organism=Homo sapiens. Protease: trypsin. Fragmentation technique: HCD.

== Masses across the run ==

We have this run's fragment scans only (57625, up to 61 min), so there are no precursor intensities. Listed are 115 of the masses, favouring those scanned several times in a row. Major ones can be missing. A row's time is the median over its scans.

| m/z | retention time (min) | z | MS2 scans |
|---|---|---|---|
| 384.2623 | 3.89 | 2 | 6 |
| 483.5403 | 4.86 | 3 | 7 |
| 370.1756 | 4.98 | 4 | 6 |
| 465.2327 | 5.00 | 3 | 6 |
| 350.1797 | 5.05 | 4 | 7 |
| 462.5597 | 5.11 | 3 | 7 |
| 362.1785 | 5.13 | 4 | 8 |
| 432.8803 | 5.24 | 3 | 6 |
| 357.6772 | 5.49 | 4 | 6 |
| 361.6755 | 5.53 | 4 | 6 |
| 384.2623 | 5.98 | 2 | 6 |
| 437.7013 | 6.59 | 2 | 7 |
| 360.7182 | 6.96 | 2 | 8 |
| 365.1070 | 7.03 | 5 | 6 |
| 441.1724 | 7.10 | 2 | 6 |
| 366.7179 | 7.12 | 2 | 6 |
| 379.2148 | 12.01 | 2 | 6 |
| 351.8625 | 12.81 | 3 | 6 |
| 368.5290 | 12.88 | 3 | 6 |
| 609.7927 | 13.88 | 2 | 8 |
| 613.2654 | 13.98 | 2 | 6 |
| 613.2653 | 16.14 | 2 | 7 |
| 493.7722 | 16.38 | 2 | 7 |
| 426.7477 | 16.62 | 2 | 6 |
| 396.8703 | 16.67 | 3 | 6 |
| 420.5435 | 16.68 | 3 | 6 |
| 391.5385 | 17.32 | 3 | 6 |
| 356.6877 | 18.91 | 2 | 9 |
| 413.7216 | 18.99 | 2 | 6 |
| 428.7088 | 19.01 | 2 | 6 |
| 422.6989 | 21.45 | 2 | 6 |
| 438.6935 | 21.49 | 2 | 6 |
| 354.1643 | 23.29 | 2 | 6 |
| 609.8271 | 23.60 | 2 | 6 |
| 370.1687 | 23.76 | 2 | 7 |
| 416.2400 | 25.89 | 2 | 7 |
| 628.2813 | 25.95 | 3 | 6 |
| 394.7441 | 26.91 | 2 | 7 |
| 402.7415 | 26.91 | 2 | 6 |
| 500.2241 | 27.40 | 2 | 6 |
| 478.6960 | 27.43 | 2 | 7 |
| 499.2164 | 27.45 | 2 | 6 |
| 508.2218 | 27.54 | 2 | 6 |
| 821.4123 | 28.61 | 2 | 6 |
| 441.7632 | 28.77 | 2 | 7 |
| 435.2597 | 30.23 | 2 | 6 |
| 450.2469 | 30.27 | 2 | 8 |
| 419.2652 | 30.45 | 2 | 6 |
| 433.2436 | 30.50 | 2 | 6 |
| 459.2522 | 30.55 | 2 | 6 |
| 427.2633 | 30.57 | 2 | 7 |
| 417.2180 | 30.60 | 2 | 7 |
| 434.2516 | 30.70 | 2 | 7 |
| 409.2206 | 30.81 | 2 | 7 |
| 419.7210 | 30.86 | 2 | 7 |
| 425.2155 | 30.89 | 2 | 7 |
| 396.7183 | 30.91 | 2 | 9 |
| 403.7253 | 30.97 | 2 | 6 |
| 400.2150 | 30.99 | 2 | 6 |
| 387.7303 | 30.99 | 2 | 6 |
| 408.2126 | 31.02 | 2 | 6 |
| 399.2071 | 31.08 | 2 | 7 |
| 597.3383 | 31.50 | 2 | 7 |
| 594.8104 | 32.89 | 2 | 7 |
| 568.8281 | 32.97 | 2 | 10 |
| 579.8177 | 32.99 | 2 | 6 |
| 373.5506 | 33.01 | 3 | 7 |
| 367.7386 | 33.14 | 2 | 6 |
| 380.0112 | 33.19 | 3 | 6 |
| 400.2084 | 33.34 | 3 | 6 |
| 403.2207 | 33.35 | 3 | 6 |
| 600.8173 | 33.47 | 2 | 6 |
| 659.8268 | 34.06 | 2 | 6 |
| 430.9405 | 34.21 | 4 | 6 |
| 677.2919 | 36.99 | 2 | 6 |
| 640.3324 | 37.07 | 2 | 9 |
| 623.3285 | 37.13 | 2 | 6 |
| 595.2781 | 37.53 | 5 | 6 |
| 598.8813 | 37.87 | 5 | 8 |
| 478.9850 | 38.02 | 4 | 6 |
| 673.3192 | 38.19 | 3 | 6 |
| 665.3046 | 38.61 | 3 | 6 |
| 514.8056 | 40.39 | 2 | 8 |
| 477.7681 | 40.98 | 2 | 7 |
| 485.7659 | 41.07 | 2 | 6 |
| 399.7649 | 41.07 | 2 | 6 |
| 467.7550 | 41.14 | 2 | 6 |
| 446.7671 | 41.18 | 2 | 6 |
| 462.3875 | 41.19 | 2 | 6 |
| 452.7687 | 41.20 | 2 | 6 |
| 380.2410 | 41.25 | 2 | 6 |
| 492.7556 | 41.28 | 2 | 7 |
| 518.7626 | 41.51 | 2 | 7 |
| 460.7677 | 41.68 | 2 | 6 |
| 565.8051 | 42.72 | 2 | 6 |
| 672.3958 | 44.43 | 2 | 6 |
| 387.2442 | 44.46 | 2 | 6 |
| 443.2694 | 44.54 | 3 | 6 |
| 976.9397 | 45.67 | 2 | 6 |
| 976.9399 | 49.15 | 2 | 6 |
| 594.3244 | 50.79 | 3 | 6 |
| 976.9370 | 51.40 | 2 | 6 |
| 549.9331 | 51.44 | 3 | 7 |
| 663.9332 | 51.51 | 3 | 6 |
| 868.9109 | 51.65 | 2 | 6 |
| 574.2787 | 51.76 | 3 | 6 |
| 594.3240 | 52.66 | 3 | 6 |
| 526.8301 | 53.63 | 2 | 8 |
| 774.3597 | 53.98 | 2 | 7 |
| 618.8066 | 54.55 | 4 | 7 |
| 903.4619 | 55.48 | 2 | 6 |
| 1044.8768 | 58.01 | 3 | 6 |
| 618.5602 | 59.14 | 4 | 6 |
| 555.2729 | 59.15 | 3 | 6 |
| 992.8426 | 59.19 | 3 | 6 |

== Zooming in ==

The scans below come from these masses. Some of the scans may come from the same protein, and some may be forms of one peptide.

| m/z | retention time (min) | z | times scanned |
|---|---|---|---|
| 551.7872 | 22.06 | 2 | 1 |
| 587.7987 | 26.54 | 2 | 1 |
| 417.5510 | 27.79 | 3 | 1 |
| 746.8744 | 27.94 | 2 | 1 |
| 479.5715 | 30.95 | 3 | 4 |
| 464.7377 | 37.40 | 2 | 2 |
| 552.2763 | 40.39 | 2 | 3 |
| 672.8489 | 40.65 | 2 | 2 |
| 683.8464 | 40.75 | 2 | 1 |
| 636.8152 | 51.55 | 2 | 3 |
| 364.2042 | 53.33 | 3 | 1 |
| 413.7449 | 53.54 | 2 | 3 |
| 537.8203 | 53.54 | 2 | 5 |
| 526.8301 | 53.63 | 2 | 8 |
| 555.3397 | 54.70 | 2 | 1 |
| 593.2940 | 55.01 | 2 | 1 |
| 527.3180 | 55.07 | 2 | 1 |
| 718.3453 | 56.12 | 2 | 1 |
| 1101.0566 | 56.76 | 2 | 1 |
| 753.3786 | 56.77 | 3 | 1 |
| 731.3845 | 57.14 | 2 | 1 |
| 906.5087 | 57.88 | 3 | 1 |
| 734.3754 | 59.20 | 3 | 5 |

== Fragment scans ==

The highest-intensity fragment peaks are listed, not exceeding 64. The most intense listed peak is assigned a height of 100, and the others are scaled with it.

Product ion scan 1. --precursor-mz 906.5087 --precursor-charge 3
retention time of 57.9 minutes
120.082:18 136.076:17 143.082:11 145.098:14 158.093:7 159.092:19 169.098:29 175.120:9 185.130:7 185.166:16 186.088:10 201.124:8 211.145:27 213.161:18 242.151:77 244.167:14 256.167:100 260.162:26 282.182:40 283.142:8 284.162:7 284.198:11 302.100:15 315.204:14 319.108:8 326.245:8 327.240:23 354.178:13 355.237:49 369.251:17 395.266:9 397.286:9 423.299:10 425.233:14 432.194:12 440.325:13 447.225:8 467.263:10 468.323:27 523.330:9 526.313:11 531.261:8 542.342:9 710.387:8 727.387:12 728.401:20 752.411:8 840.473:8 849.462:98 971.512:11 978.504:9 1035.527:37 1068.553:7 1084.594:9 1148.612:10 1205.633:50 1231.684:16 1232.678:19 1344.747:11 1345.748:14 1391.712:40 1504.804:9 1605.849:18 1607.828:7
Peak labels: 256.167 [b3], 849.462 [y7], 1205.633 [y11], 355.237 [b4], 1391.712 [y12], 1035.527 [y9], 468.323 [b5], 327.240 [a4], 159.092 [immonium W], 213.161 [int(LV)], 1605.849 [y14], 185.166 [int(LV-28)], 425.233 [y7(2+)], 440.325 [a5], 432.194 [int(LSAC(cam))], 284.198 [int(ALV)], 526.313 [y4], 143.082 [b2], 1148.612 [y10], 1504.804 [y13], 397.286 [int(ALVL)], 175.120 [y1], 978.504 [y8], 326.245 [int(LVL)], 201.124 [int(LS)], 752.411 [y6], 319.108 [int(SAC(cam))], 1068.553 [y19(2+)], 158.093 [y1-17], 185.130 [int(AL)]
Proposed peptides:
1. AALVLLSAC(cam)LVTLWGLGEPPEHTLR picked at isotope +1 (confidence 99%)

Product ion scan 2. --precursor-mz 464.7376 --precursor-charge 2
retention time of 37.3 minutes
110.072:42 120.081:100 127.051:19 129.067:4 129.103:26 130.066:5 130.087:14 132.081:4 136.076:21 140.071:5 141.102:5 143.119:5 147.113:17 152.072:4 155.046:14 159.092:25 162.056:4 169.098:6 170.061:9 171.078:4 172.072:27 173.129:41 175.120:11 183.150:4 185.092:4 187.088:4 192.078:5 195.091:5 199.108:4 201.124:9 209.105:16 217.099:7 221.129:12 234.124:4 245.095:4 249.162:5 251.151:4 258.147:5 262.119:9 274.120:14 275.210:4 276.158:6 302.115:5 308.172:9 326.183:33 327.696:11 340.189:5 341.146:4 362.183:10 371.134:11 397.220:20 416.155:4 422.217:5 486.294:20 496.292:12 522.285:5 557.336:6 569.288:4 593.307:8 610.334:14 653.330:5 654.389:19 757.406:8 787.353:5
Peak labels: 120.081 [immonium F], 110.072 [immonium H], 326.183 [y3], 172.072 [b2], 397.220 [y4], 610.334 [y6], 155.046 [b2-17], 496.292 [y5], 308.172 [y3-18], 593.307 [y6-17], 757.406 [y7], 302.115 [b3-17], 422.217 [int(NVAH)], 416.155 [b4-17]
Proposed peptides:
1. GNFNVAHGL (confidence 99%)

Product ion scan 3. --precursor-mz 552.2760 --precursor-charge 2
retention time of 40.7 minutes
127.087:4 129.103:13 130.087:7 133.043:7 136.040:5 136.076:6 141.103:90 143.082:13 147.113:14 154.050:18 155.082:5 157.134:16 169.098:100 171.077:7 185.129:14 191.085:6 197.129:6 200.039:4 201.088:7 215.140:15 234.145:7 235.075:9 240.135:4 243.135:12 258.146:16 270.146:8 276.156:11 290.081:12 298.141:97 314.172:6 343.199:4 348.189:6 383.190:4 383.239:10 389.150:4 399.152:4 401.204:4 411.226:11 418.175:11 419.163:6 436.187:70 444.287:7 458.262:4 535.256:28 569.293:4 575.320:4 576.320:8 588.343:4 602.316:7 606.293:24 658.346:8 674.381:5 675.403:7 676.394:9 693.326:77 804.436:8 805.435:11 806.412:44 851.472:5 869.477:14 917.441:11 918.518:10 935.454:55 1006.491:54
Peak labels: 169.098 [b2], 298.141 [b3], 141.103 [a2], 693.326 [y6], 436.187 [y3], 935.454 [y8], 1006.491 [y9], 806.412 [y7], 535.256 [y4], 606.293 [y5], 258.146 [y2-18], 215.140 [int(EI-28)], 147.113 [y1], 129.103 [y1-18], 243.135 [int(EI)], 290.081 [int(C(cam)E)], 411.226 [b4], 276.156 [y2], 418.175 [y3-18], 917.441 [y8-18], 270.146 [a3], 201.088 [int(AE)], 130.087 [y1-17], 133.043 [immonium C(cam)], 314.172 [int(AEI)], 419.163 [y3-17], 401.204 [int(AEIS)], 569.293 [b6], 389.150 [int(VC(cam)E)]
Proposed peptides:
1. PAEISAVC(cam)EK (confidence 99%)

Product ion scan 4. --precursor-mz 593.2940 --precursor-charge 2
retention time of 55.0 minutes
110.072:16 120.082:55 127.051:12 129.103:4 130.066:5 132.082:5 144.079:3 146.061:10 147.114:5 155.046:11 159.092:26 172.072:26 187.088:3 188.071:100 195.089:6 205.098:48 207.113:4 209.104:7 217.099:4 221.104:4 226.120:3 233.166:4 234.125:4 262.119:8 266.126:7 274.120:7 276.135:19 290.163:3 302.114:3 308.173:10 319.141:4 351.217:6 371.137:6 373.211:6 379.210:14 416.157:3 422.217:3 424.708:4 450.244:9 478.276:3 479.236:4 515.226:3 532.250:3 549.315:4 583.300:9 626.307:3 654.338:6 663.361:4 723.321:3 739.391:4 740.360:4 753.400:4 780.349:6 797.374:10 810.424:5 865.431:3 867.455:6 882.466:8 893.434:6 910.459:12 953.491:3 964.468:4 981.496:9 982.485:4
Compared with scan 2, the neutral mass is about 257.11 Da heavier. The peaks in common include scan 2's b2. Moved by the same mass: scan 2's y3 to 583.300 (y5 here), y4 to 654.338 (y6 here), y5 to 753.400 (y7 here), y6 to 867.455 (y8 here).
Peak labels: 120.082 [immonium F], 205.098 [y1], 159.092 [immonium W], 172.072 [b2], 276.135 [y2], 110.072 [immonium H], 379.210 [int(AHGL)], 910.459 [b9], 155.046 [b2-17], 797.374 [b8], 308.173 [int(VAH)], 583.300 [y5], 981.496 [b10], 882.466 [a9], 262.119 [int(NF)], 209.104 [int(AH)], 266.126 [int(AHG)], 893.434 [b9-17], 654.338 [y6], 867.455 [y8], 780.349 [b8-17], 195.089 [int(HG)], 740.360 [b7], 319.141 [b3], 964.468 [b10-17], 753.400 [y7], 234.125 [int(NF-28)], 302.114 [b3-17], 144.079 [a2], 187.088 [y1-18], 416.157 [b4-17], 515.226 [b5-17], 723.321 [b7-17], 532.250 [b5], 422.217 [int(NVAH)]
Proposed peptides:
1. GNFNVAHGLAW (confidence 99%)

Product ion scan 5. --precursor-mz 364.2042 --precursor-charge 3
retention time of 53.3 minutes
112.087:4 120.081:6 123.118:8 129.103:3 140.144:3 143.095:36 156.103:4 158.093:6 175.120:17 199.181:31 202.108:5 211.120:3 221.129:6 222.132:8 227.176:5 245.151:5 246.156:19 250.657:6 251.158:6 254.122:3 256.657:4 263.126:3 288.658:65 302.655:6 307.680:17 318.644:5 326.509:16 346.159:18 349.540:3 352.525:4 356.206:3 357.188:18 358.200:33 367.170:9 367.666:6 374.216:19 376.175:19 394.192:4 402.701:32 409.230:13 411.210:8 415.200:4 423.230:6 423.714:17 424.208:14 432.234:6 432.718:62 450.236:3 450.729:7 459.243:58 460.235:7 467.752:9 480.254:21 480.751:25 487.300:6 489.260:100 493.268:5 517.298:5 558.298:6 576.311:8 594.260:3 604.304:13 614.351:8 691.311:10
Peak labels: 489.260 [y8(2+)], 432.718 [y7(2+)], 358.200 [prec-18(3+)], 199.181 [a2], 480.751 [y8-17(2+)], 480.254 [y8-18(2+)], 374.216 [y3], 376.175 [y6(2+)], 246.156 [y2], 357.188 [y3-17], 175.120 [y1], 423.714 [y7-18(2+)], 326.509 [y8(3+)], 424.208 [y7-17(2+)], 604.304 [b5], 367.170 [y6-18(2+)], 576.311 [a5], 367.666 [y6-17(2+)], 158.093 [y1-17], 487.300 [y4], 227.176 [b2], 318.644 [y5-18(2+)], 112.087 [immonium R-17], 356.206 [y3-18]
Proposed peptides:
1. LILPELQAR plus a calcium ion in place of two protons (+37.947 Da), site not determined (confidence 90%)

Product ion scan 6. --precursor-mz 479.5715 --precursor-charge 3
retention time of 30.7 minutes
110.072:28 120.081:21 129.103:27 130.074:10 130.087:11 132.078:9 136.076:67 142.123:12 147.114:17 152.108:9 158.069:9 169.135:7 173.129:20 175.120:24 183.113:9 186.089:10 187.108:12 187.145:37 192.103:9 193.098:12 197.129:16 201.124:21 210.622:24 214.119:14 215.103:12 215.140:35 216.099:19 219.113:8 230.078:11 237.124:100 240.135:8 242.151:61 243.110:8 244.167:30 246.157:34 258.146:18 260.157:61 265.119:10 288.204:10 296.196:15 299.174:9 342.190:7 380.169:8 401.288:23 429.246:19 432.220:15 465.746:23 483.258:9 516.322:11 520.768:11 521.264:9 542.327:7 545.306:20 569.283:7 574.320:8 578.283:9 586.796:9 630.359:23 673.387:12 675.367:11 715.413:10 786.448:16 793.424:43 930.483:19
Peak labels: 237.124 [a2], 136.076 [immonium Y], 793.424 [y6], 110.072 [immonium H], 175.120 [y1], 401.288 [y3], 465.746 [y7(2+)], 630.359 [y5], 930.483 [y7], 516.322 [y4], 288.204 [y2], 265.119 [b2], 521.264 [y8-17(2+)], 586.796 [y9(2+)], 578.283 [y9-17(2+)], 380.169 [int(NQH)]
Proposed peptides:
1. TYNQHYNN(deam)LLR (confidence 95%)
2. TYNQHYN(deam)NLLR (confidence 5%)
These differ only in where the modification sits.

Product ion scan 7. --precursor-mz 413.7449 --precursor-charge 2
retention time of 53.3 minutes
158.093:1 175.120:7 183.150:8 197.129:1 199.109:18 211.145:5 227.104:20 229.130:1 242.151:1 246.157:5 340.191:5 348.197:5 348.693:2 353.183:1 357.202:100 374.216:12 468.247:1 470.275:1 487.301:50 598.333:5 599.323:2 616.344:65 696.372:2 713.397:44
Against scan 5, this peptide measures about 264.12 Da lighter. Recurring here: that scan's y1, y2, y3 and y4. Shifted by that mass, divided by the ion's charge: scan 5's b5 to 340.191 (b3 here), y8(2+) to 357.202 (y6(2+) here).
Peak labels: 357.202 [y6(2+)], 616.344 [y5], 487.301 [y4], 713.397 [y6], 227.104 [int(PE)], 199.109 [int(PE-28)], 374.216 [y3], 183.150 [a2], 175.120 [y1], 348.197 [y6-18(2+)], 598.333 [y5-18], 246.157 [y2], 211.145 [b2], 340.191 [b3], 599.323 [y5-17], 696.372 [y6-17], 468.247 [int(PELQ)], 158.093 [y1-17], 470.275 [y4-17], 229.130 [y2-17], 242.151 [int(LQ)]
Proposed peptides:
1. LPELQAR (confidence 99%)

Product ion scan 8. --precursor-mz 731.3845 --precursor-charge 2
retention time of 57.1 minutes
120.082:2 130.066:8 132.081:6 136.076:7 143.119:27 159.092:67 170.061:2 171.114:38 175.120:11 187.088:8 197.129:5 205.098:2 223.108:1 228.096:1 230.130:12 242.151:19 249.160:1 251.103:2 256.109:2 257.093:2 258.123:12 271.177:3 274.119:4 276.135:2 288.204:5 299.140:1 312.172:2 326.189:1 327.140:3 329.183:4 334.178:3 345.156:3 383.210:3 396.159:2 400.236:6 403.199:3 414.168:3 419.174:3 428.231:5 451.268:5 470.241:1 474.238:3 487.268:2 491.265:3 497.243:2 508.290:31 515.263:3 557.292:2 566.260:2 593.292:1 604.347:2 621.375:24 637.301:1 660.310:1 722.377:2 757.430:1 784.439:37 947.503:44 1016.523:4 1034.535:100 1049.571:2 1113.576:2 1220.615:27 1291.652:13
Peak labels: 1034.535 [y8], 159.092 [immonium W], 947.503 [y7], 171.114 [b2], 784.439 [y6], 508.290 [y4], 143.119 [a2], 1220.615 [y9], 621.375 [y5], 242.151 [b3], 1291.652 [y10], 258.123 [int(AW)], 230.130 [int(AW-28)], 175.120 [y1], 136.076 [immonium Y], 400.236 [a4], 288.204 [y2], 428.231 [b4], 451.268 [y3], 1016.523 [y8-18], 274.119 [int(WS)], 271.177 [y2-17], 515.263 [b5], 334.178 [int(YIG)], 345.156 [int(AWS)], 414.168 [int(SYY)], 491.265 [y4-17], 251.103 [int(SY)], 604.347 [y5-17], 722.377 [prec-18(2+)], 396.159 [int(SYY-18)], 497.243 [int(YYIG)], 487.268 [a5], 256.109 [int(WS-18)], 223.108 [int(SY-28)]
Proposed peptides:
1. GLAWSYYIGYLR (confidence 99%)

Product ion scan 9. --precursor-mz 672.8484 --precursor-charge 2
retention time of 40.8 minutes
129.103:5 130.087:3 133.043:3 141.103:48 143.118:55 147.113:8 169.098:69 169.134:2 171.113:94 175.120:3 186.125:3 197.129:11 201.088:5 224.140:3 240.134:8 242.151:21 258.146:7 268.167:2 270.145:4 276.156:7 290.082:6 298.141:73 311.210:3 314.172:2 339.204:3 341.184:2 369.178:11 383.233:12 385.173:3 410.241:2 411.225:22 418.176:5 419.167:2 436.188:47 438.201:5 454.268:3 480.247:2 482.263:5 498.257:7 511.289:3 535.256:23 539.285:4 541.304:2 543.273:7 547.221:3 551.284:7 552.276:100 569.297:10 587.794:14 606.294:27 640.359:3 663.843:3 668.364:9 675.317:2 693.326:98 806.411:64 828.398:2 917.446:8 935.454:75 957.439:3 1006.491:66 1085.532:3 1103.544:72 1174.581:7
Relative to scan 3, the neutral mass is about 241.14 Da heavier. The peaks in common include that scan's y2, y3, y4, y5, y6, y7, y8 and y9. Shifted by that mass: scan 3's b2 to 410.241 (b5 here), b3 to 539.285 (b6 here).
Peak labels: 552.276 [y10(2+)], 693.326 [y6], 171.113 [b2], 935.454 [y8], 298.141 [int(PAE)], 1103.544 [y10], 169.098 [int(AP)], 1006.491 [y9], 806.411 [y7], 143.118 [a2], 141.103 [int(AP-28)], 436.188 [y3], 606.294 [y5], 535.256 [y4], 411.225 [int(PAEI)], 242.151 [b3], 587.794 [y11(2+)], 369.178 [int(APAE)], 569.297 [int(PAEISA)], 240.134 [int(APA)], 917.446 [y8-18], 147.113 [y1], 543.273 [y10-18(2+)], 1174.581 [y11], 276.156 [y2], 498.257 [int(PAEIS)], 258.146 [y2-18], 290.082 [int(C(cam)E)], 418.176 [y3-18], 201.088 [int(AE)], 129.103 [y1-18], 539.285 [b6], 130.087 [y1-17], 663.843 [prec-18(2+)], 339.204 [b4], 1085.532 [y10-18], 311.210 [a4], 133.043 [immonium C(cam)], 511.289 [a6], 224.140 [b3-18], 675.317 [y6-18], 410.241 [b5], 314.172 [int(AEI)]
Proposed peptides:
1. GLAPAEISAVC(cam)EK (confidence 99%)

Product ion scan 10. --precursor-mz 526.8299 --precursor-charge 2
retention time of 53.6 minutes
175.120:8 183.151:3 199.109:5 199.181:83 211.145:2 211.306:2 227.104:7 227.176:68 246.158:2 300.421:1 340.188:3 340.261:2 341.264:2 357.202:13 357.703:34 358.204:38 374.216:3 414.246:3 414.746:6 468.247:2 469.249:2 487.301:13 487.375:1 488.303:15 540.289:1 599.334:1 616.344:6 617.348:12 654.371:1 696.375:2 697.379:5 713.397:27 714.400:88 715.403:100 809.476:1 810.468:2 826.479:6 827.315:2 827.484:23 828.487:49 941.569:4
Relative to scan 5, the neutral mass is about 37.95 Da lighter. Recurring here: that scan's b2, y1, y2, y3 and y4. Moved by the same mass, divided by the ion's charge: that scan's y6(2+) to 357.202.
Peak labels: 199.181 [a2], 227.176 [b2], 713.397 [y6], 357.202 [y6(2+)], 487.301 [y4], 175.120 [y1], 616.344 [y5], 826.479 [y7], 340.188 [int(LPE)], 374.216 [y3], 696.375 [y6-17], 246.158 [y2], 340.261 [b3], 468.247 [int(PELQ)]
Proposed peptides:
1. LILPELQAR (confidence 99%)

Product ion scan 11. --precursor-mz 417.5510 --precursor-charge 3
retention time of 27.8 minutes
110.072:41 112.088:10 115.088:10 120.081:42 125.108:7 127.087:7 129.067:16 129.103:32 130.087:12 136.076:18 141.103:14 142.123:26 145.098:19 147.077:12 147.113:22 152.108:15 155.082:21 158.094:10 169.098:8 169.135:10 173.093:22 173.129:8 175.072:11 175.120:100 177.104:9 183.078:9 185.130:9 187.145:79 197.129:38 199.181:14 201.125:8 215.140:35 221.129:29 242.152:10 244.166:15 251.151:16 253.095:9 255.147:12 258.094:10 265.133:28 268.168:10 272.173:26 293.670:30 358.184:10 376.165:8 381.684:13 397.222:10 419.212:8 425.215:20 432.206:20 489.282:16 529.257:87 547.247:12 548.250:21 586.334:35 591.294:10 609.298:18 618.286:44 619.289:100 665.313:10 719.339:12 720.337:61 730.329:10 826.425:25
Peak labels: 175.120 [y1], 529.257 [y4], 110.072 [immonium H], 265.133 [y4(2+)], 272.173 [y2], 826.425 [y7], 432.206 [y3], 425.215 [b4], 609.298 [b6], 255.147 [y2-17], 147.077 [a2], 175.072 [b2], 591.294 [b6-18], 397.222 [a4], 158.094 [y1-17], 112.088 [immonium R-17]
Proposed peptides:
1. SSLHPSIPC(cam)PR (confidence 99%)

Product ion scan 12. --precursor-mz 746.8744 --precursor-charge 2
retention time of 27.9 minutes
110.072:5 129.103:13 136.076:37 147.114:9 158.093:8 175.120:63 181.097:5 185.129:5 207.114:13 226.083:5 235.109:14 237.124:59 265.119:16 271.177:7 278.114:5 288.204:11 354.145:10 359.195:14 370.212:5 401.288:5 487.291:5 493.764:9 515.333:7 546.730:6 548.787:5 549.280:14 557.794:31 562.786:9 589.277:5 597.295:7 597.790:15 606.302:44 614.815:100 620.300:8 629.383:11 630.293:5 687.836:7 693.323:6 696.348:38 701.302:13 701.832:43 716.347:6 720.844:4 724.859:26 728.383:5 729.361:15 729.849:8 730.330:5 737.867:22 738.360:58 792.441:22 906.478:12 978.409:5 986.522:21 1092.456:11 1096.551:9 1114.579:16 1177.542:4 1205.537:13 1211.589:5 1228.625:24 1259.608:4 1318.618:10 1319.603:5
Against scan 6, this peptide measures about 56.04 Da heavier. The peaks in common include that scan's b2, y1, y2 and y3. Moved by the same mass, divided by the ion's charge: scan 6's y7 to 986.522, y7(2+) to 493.764, y9(2+) to 614.815.
Peak labels: 614.815 [y9(2+)], 175.120 [y1], 237.124 [a2], 738.360 [prec-17(2+)], 606.302 [y9-17(2+)], 696.348 [y10(2+)], 136.076 [immonium Y], 557.794 [y8(2+)], 1228.625 [y9], 737.867 [prec-18(2+)], 792.441 [y6], 986.522 [y7], 265.119 [b2], 1114.579 [y8], 549.280 [y8-17(2+)], 701.302 [b5], 1205.537 [b9], 288.204 [y2], 1092.456 [b8], 1318.618 [b10], 493.764 [y7(2+)], 158.093 [y1-17], 271.177 [y2-17], 515.333 [y4], 687.836 [y10-17(2+)], 546.730 [b8(2+)], 110.072 [immonium H], 278.114 [int(YN)], 401.288 [y3], 978.409 [b7], 1211.589 [y9-17], 1177.542 [a9]
Proposed peptides:
1. TYNQH(cam)YNNLLR (confidence 90%)

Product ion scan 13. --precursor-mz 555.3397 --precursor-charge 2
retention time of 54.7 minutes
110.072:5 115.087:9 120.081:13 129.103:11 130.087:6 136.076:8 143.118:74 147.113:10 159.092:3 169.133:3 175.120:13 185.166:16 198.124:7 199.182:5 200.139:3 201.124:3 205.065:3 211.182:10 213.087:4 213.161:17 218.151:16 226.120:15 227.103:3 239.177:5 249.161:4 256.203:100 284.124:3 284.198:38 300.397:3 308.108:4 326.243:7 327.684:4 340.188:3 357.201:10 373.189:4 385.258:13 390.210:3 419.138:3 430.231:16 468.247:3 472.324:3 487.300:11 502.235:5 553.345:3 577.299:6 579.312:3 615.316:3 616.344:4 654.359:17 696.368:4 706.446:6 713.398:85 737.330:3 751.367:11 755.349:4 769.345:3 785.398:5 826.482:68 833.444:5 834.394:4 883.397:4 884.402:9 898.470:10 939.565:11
Compared with scan 10, the neutral mass is about 57.02 Da heavier. Shared peaks include that scan's y1, y4, y5, y6, y6(2+) and y7. Moved by the same mass: scan 10's b2 to 284.198.
Peak labels: 256.203 [a2], 713.398 [y6], 143.118 [a1], 826.482 [y7], 284.198 [b2], 175.120 [y1], 939.565 [y8], 487.300 [y4], 357.201 [y6(2+)], 616.344 [y5], 696.368 [y6-17], 227.103 [int(PE)], 340.188 [int(LPE)], 468.247 [int(PELQ)]
Proposed peptides:
1. (cam)-LILPELQAR (confidence 80%)

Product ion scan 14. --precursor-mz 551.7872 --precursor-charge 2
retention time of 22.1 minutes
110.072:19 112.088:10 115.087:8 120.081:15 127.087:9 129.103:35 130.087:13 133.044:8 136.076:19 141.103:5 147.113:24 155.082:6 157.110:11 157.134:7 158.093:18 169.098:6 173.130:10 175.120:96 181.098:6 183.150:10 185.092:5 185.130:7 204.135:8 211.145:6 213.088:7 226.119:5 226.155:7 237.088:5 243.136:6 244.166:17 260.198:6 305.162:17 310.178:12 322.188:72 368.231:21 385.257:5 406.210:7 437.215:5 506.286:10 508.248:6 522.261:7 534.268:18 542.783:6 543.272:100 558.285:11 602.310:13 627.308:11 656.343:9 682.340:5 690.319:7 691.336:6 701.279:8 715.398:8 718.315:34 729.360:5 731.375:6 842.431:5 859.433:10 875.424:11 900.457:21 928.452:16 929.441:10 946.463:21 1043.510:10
Peak labels: 543.272 [prec-17(2+)], 175.120 [y1], 718.315 [b6], 900.457 [a8], 946.463 [y8], 368.231 [y3-17], 158.093 [y1-17], 928.452 [b8], 602.310 [y5], 875.424 [y7], 558.285 [b5], 157.110 [y1-18], 183.150 [int(PL-28)], 112.088 [immonium R-17], 929.441 [y8-17], 715.398 [y6], 133.044 [immonium C(cam)], 690.319 [a6], 211.145 [int(PL)], 542.783 [prec-18(2+)], 385.257 [y3]
Proposed peptides:
1. RAC(cam)LGC(cam)PLR (confidence 99%)

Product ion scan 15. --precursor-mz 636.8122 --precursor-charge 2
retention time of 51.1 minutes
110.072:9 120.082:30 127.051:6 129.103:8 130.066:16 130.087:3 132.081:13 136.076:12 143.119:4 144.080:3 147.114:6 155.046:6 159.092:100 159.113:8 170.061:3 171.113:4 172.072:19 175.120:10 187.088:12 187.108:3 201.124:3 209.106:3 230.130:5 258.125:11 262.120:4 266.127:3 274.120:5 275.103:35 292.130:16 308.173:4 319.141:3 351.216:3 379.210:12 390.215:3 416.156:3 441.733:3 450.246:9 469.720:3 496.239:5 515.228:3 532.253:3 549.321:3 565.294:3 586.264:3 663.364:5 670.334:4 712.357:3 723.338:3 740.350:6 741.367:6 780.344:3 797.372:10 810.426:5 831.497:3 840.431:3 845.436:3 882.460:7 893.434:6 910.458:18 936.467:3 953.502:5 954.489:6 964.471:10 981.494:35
Against scan 4, the neutral mass is about 87.04 Da heavier. Shared peaks include that scan's b2, b3, b5, b7, b8, b9 and b10. Moved by the same mass: scan 4's y1 to 292.130 (y2 here), y5 to 670.334 (y6 here), y6 to 741.367 (y7 here), y7 to 840.431 (y8 here), y8 to 954.489 (y9 here).
Peak labels: 159.092 [immonium W], 981.494 [b10], 120.082 [immonium F], 172.072 [b2], 910.458 [b9], 292.130 [y2], 379.210 [int(AHGL)], 258.125 [int(AW)], 964.471 [b10-17], 797.372 [b8], 110.072 [immonium H], 882.460 [a9], 740.350 [b7], 954.489 [y9], 893.434 [b9-17], 155.046 [b2-17], 741.367 [y7], 230.130 [int(AW-28)], 953.502 [a10], 274.120 [y2-18], 143.119 [int(VA-28)], 262.120 [int(NF)], 308.173 [int(VAH)], 171.113 [int(VA)], 670.334 [y6], 319.141 [b3], 780.344 [b8-17], 209.106 [int(AH)], 532.253 [b5], 266.127 [int(AHG)], 416.156 [b4-17], 586.264 [b6-17], 144.080 [a2], 712.357 [a7], 840.431 [y8], 936.467 [y9-18], 515.228 [b5-17]
Proposed peptides:
1. GNFNVAHGLAWS (confidence 98%)

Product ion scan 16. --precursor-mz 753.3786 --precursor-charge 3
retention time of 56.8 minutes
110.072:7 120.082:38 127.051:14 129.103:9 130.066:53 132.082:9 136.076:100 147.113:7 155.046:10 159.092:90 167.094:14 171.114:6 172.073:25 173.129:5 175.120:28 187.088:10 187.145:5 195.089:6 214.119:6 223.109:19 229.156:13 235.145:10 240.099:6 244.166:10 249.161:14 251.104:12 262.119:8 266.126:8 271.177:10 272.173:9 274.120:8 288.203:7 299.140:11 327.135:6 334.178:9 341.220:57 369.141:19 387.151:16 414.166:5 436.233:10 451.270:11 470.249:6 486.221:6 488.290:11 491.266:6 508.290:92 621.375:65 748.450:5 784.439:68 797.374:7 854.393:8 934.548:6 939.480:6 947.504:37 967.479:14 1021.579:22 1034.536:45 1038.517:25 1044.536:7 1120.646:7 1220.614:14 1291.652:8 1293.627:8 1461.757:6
Compared with scan 8, the neutral mass is about 796.36 Da heavier. The peaks in common include scan 8's y3, y4, y5, y6, y7, y8, y9 and y10. Shifted by that mass: that scan's b2 to 967.479 (b9 here), b3 to 1038.517 (b10 here).
Peak labels: 136.076 [immonium Y], 508.290 [y4], 159.092 [immonium W], 784.439 [y6], 621.375 [y5], 1034.536 [y8], 120.082 [immonium F], 947.504 [y7], 175.120 [y1], 1038.517 [b10], 172.073 [b2], 223.109 [int(SY-28)], 1220.614 [y9], 967.479 [b9], 251.104 [int(SY)], 299.140 [int(YY-28)], 451.270 [y3], 271.177 [y2-17], 436.233 [int(AH(cam)GL)], 155.046 [b2-17], 334.178 [int(YIG)], 262.119 [int(NF)], 1291.652 [y10], 274.120 [int(WS)], 1293.627 [b12-18], 266.126 [int(AH(cam))], 854.393 [b8], 288.203 [y2], 110.072 [immonium H], 797.374 [b7], 327.135 [int(YY)], 1461.757 [y12], 214.119 [int(NV)], 939.480 [a9], 171.114 [int(VA)], 491.266 [y4-17], 414.166 [int(SYY)]
Proposed peptides:
1. GNFNVAH(cam)GLAWSYYIGYLR (confidence 70%)

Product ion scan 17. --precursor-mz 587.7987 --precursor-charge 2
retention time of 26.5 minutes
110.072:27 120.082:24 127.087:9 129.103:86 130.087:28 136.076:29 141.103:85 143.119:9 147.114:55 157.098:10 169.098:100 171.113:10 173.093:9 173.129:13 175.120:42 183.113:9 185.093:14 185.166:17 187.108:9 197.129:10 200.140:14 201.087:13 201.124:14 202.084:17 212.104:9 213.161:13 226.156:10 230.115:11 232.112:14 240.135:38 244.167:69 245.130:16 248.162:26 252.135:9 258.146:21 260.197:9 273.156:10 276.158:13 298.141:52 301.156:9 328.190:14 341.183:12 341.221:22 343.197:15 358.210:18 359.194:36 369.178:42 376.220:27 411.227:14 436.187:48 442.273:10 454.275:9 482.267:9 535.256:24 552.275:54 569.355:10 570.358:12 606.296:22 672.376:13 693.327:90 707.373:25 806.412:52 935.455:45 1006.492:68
Against scan 3, this peptide measures about 71.05 Da heavier. Shared peaks include that scan's y2, y3, y4, y5, y6, y7, y8 and y9. Moved by the same mass: that scan's b3 to 369.178 (b4 here), b4 to 482.267 (b5 here).
Peak labels: 169.098 [b2], 693.327 [y6], 129.103 [y1-18], 141.103 [a2], 1006.492 [y9], 147.114 [y1], 552.275 [y10(2+)], 806.412 [y7], 298.141 [int(PAE)], 436.187 [y3], 935.455 [y8], 369.178 [b4], 240.135 [b3], 130.087 [y1-17], 535.256 [y4], 606.296 [y5], 258.146 [y2-18], 201.124 [int(IS)], 411.227 [int(PAEI)], 276.158 [y2], 173.129 [int(IS-28)], 201.087 [int(AE)], 341.183 [a4], 171.113 [int(AV)], 183.113 [int(IS-18)], 173.093 [int(AE-28)], 143.119 [int(AV-28)], 482.267 [b5]
Proposed peptides:
1. APAEISAVC(cam)EK (confidence 99%)

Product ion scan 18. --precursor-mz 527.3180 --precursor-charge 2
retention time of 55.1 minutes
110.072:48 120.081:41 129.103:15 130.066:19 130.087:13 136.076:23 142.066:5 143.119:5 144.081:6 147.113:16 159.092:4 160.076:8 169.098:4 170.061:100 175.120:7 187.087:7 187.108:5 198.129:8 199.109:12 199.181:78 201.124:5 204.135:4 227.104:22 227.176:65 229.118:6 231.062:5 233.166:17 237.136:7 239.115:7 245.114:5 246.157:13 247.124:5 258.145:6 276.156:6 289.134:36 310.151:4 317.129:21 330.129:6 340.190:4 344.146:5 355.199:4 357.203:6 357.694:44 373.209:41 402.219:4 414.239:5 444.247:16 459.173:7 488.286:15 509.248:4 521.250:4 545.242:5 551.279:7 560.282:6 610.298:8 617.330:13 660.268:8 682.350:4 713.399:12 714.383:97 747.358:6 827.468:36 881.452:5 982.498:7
Relative to scan 10, this peptide measures about 0.98 Da heavier. Shared peaks include scan 10's b2, y1 and y2. Moved by the same mass, divided by the ion's charge: that scan's y4 to 488.286, y5 to 617.330, y6 to 714.383, y6(2+) to 357.694, y7 to 827.468.
Peak labels: 714.383 [y6], 199.181 [a2], 227.176 [b2], 357.694 [y6(2+)], 827.468 [y7], 488.286 [y4], 617.330 [y5], 246.157 [y2], 175.120 [y1], 414.239 [y7(2+)], 340.190 [int(LPE)]
Proposed peptides:
1. LILPELQ(deam)AR (confidence 85%)

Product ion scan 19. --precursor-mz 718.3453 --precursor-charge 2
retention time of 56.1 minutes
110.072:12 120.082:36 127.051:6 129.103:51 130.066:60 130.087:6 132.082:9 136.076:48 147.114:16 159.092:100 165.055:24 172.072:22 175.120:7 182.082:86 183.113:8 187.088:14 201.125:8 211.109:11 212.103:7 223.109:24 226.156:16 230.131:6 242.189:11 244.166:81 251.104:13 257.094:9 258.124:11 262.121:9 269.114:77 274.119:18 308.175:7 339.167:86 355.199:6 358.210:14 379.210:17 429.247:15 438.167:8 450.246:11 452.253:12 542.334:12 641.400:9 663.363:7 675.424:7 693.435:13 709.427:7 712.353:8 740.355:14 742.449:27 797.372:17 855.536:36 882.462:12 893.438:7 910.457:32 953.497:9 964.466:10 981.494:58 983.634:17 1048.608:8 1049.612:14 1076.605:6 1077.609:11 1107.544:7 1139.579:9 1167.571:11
Relative to scan 15, this peptide measures about 163.07 Da heavier. Recurring here: that scan's b2, b7, b8, b9 and b10.
Peak labels: 159.092 [immonium W], 182.082 [y1], 269.114 [y2], 981.494 [b10], 136.076 [immonium Y], 120.082 [immonium F], 910.457 [b9], 172.072 [b2], 274.119 [int(WS)], 797.372 [b8], 379.210 [int(AHGL)], 740.355 [b7], 251.104 [y2-18], 110.072 [immonium H], 882.462 [a9], 258.124 [int(AW)], 1167.571 [b11], 964.466 [b10-17], 262.121 [int(NF)], 1139.579 [a11], 953.497 [a10], 712.353 [a7], 308.175 [int(VAH)], 893.438 [b9-17], 230.131 [int(AW-28)]
Proposed peptides:
1. GNFNVAHGLAWSY (confidence 99%)

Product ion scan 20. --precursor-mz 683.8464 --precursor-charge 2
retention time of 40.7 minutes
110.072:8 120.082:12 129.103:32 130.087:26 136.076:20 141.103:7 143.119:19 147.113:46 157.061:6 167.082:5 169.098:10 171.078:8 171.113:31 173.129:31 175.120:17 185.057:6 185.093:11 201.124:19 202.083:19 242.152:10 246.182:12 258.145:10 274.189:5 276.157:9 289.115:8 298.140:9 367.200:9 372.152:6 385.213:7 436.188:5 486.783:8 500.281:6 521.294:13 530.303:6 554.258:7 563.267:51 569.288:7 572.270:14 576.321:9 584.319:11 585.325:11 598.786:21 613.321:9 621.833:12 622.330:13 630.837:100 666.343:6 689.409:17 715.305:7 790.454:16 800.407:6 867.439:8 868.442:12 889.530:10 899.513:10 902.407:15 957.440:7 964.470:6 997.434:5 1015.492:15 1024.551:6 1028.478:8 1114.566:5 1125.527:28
Compared with scan 9, the neutral mass is about 22.00 Da heavier. The peaks in common include scan 9's b2, b3, y1, y2 and y3. Shifted by that mass, divided by the ion's charge: scan 9's y8 to 957.440, y9 to 1028.478, y10 to 1125.527, y10(2+) to 563.267, y11(2+) to 598.786.
Peak labels: 563.267 [y10(2+)], 147.113 [y1], 129.103 [y1-18], 171.113 [b2], 1125.527 [y10], 130.087 [y1-17], 598.786 [y11(2+)], 143.119 [a2], 242.152 [b3], 258.145 [y2-18], 276.157 [y2], 1028.478 [y9], 554.258 [y10-18(2+)], 957.440 [y8], 436.188 [y3]
Proposed peptides:
1. GLAPAEISAVC(cam)EK with a sodium ion in place of a proton (+21.982 Da); the site is not settled (confidence 90%)

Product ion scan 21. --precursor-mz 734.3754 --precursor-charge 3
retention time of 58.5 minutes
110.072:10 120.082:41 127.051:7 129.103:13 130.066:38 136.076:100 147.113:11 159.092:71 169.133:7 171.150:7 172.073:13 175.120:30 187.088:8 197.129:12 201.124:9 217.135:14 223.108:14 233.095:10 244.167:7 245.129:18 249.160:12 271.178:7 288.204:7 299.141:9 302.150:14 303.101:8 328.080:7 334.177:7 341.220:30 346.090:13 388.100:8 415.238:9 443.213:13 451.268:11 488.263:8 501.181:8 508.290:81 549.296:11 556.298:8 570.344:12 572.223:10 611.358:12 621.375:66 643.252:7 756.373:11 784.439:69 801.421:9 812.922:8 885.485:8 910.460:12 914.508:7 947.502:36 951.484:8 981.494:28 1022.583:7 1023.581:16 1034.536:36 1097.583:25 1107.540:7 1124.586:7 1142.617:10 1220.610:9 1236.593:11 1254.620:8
Compared with scan 8, this peptide measures about 739.35 Da heavier. Shared peaks include scan 8's y2, y3, y4, y5, y6, y7, y8 and y9. Shifted by that mass: that scan's b2 to 910.460 (b9 here), b3 to 981.494 (b10 here).
Peak labels: 136.076 [immonium Y], 508.290 [y4], 159.092 [immonium W], 784.439 [y6], 621.375 [y5], 120.082 [immonium F], 1034.536 [y8], 947.502 [y7], 175.120 [y1], 981.494 [b10], 172.073 [b2], 910.460 [b9], 451.268 [y3], 1236.593 [b12-18], 110.072 [immonium H], 1220.610 [y9], 288.204 [y2], 334.177 [int(YIG)], 271.178 [y2-17]
Proposed peptides:
1. GNFNVAHGLAWSYYIGYLR (confidence 99%)

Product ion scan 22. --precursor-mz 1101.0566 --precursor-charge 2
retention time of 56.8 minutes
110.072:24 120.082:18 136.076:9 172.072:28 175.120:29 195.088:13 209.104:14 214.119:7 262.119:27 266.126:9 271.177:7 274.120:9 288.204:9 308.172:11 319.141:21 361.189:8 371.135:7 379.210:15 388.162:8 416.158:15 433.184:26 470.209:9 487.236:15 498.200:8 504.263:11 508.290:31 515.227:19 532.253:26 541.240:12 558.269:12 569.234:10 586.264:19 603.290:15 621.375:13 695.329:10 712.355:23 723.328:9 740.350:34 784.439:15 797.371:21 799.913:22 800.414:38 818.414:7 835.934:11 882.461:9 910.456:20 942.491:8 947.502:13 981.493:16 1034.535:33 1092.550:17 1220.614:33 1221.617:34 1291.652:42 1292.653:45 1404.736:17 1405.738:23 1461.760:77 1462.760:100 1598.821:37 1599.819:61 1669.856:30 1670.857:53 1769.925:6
Same neutral mass as scan 21, in a different charge state, but 2 min earlier. Recurring here: that scan's y1, y2, y4, y5, y6, y7, y8 and y9.
Peak labels: 1462.760 [y12 isotope], 1461.760 [y12], 1599.819 [y13 isotope], 1670.857 [y14 isotope], 1292.653 [y10 isotope], 1291.652 [y10], 800.414 [y13(2+) isotope], 1598.821 [y13], 1221.617 [y9 isotope], 740.350 [b7], 1034.535 [y8], 1220.614 [y9], 508.290 [y4], 1669.856 [y14], 175.120 [y1], 172.072 [b2], 262.119 [int(NF)], 532.253 [b5], 433.184 [b4], 110.072 [immonium H], 712.355 [a7], 1405.738 [y11 isotope], 799.913 [y13(2+)], 319.141 [b3], 797.371 [b8], 910.456 [b9], 586.264 [b6-17], 515.227 [b5-17], 120.082 [immonium F], 1404.736 [y11], 1092.550 [prec-17(2+)], 981.493 [b10], 603.290 [b6], 416.158 [b4-17], 784.439 [y6], 379.210 [int(AHGL)], 209.104 [int(AH)], 947.502 [y7], 621.375 [y5], 195.088 [int(HG)], 308.172 [int(VAH)], 723.328 [b7-17], 882.461 [a9], 266.126 [int(AHG)], 288.204 [y2], 274.120 [int(WS)], 136.076 [immonium Y], 361.189 [int(FNV)], 271.177 [y2-17], 214.119 [int(NV)]
Proposed peptides:
1. GNFNVAHGLAWSYYIGYLR (confidence 99%)

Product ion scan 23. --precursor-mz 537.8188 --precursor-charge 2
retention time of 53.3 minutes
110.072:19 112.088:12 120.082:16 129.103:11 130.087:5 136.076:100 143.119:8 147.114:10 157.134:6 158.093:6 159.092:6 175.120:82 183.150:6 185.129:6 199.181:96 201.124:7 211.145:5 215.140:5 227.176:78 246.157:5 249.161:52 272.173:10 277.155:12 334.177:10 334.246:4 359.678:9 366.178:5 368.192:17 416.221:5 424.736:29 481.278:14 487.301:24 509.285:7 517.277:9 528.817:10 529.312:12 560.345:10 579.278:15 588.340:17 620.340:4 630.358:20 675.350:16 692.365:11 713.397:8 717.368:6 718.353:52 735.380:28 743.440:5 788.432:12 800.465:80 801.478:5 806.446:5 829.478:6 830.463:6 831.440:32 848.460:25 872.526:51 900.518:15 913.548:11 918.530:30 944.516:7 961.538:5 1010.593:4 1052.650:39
Against scan 10, this peptide measures about 21.98 Da heavier. Shared peaks include scan 10's b2, y1, y2 and y4. Moved by the same mass, divided by the ion's charge: scan 10's y6 to 735.380, y6(2+) to 368.192, y7 to 848.460.
Peak labels: 199.181 [a2], 175.120 [y1], 227.176 [b2], 718.353 [y6-17], 872.526 [a8], 831.440 [y7-17], 424.736 [y7(2+)], 735.380 [y6], 848.460 [y7], 487.301 [y4], 588.340 [b5], 368.192 [y6(2+)], 900.518 [b8], 481.278 [y8(2+)], 112.088 [immonium R-17], 529.312 [prec-17(2+)], 560.345 [a5], 528.817 [prec-18(2+)], 359.678 [y6-17(2+)], 944.516 [y8-17], 830.463 [y7-18], 717.368 [y6-18], 158.093 [y1-17], 829.478 [b7], 183.150 [int(LP-28)], 246.157 [y2], 961.538 [y8], 416.221 [y7-17(2+)], 211.145 [int(LP)]
Proposed peptides:
1. LILPELQAR with a sodium ion in place of a proton (+21.982 Da) (unlocalised) (confidence 90%)

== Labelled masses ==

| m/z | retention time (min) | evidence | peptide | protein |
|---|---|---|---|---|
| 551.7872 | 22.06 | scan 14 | RAC(cam)LGC(cam)PLR | STING1 |
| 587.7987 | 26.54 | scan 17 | APAEISAVC(cam)EK | STING1 |
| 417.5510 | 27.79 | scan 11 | SSLHPSIPC(cam)PR | STING1 |
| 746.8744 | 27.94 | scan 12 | TYNQH(cam)YNNLLR | STING1 |
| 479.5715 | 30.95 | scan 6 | TYNQHYNN(deam)LLR (site uncertain) | STING1 |
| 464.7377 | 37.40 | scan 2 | GNFNVAHGL | STING1 |
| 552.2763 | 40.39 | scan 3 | PAEISAVC(cam)EK | STING1 |
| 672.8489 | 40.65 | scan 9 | GLAPAEISAVC(cam)EK | STING1 |
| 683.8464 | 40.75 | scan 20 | GLAPAEISAVC(cam)EK with a sodium ion in place of a proton (+21.982 Da); the site is not settled | STING1 |
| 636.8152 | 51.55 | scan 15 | GNFNVAHGLAWS | STING1 |
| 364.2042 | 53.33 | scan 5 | LILPELQAR with a calcium ion in place of two protons (+37.947 Da) (unlocalised) | STING1 |
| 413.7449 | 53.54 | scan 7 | LPELQAR | STING1 |
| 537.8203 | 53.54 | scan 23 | LILPELQAR with a sodium ion in place of a proton (+21.982 Da) (unlocalised) | STING1 |
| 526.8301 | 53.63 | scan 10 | LILPELQAR | STING1 |
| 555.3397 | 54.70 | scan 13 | (cam)-LILPELQAR (uncertain) | STING1, if the peptide is right |
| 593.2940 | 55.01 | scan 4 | GNFNVAHGLAW | STING1 |
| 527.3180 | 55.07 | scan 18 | LILPELQ(deam)AR | STING1 |
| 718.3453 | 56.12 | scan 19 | GNFNVAHGLAWSY | STING1 |
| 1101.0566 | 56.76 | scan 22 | GNFNVAHGLAWSYYIGYLR | STING1 |
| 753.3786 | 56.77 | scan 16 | GNFNVAH(cam)GLAWSYYIGYLR (uncertain) | STING1, if the peptide is right |
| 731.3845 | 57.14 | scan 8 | GLAWSYYIGYLR | STING1 |
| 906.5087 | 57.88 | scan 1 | AALVLLSAC(cam)LVTLWGLGEPPEHTLR picked at isotope +1 | STING1 |
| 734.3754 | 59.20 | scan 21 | GNFNVAHGLAWSYYIGYLR | STING1 |

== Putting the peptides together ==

- Scans 1, 2, 3, 4, 5, 6, 7, 8, 9, 10, 11, 12, 14, 15, 17, 18, 19, 20, 21, 22 and 23: 15 peptides of Stimulator of interferon genes protein (STING1, Q86WV6). These scans cover residues 4-14, 21-45, 86-94, 138-178 and 181-191 of its 379 residues. Scans 13 and 16 may belong here too.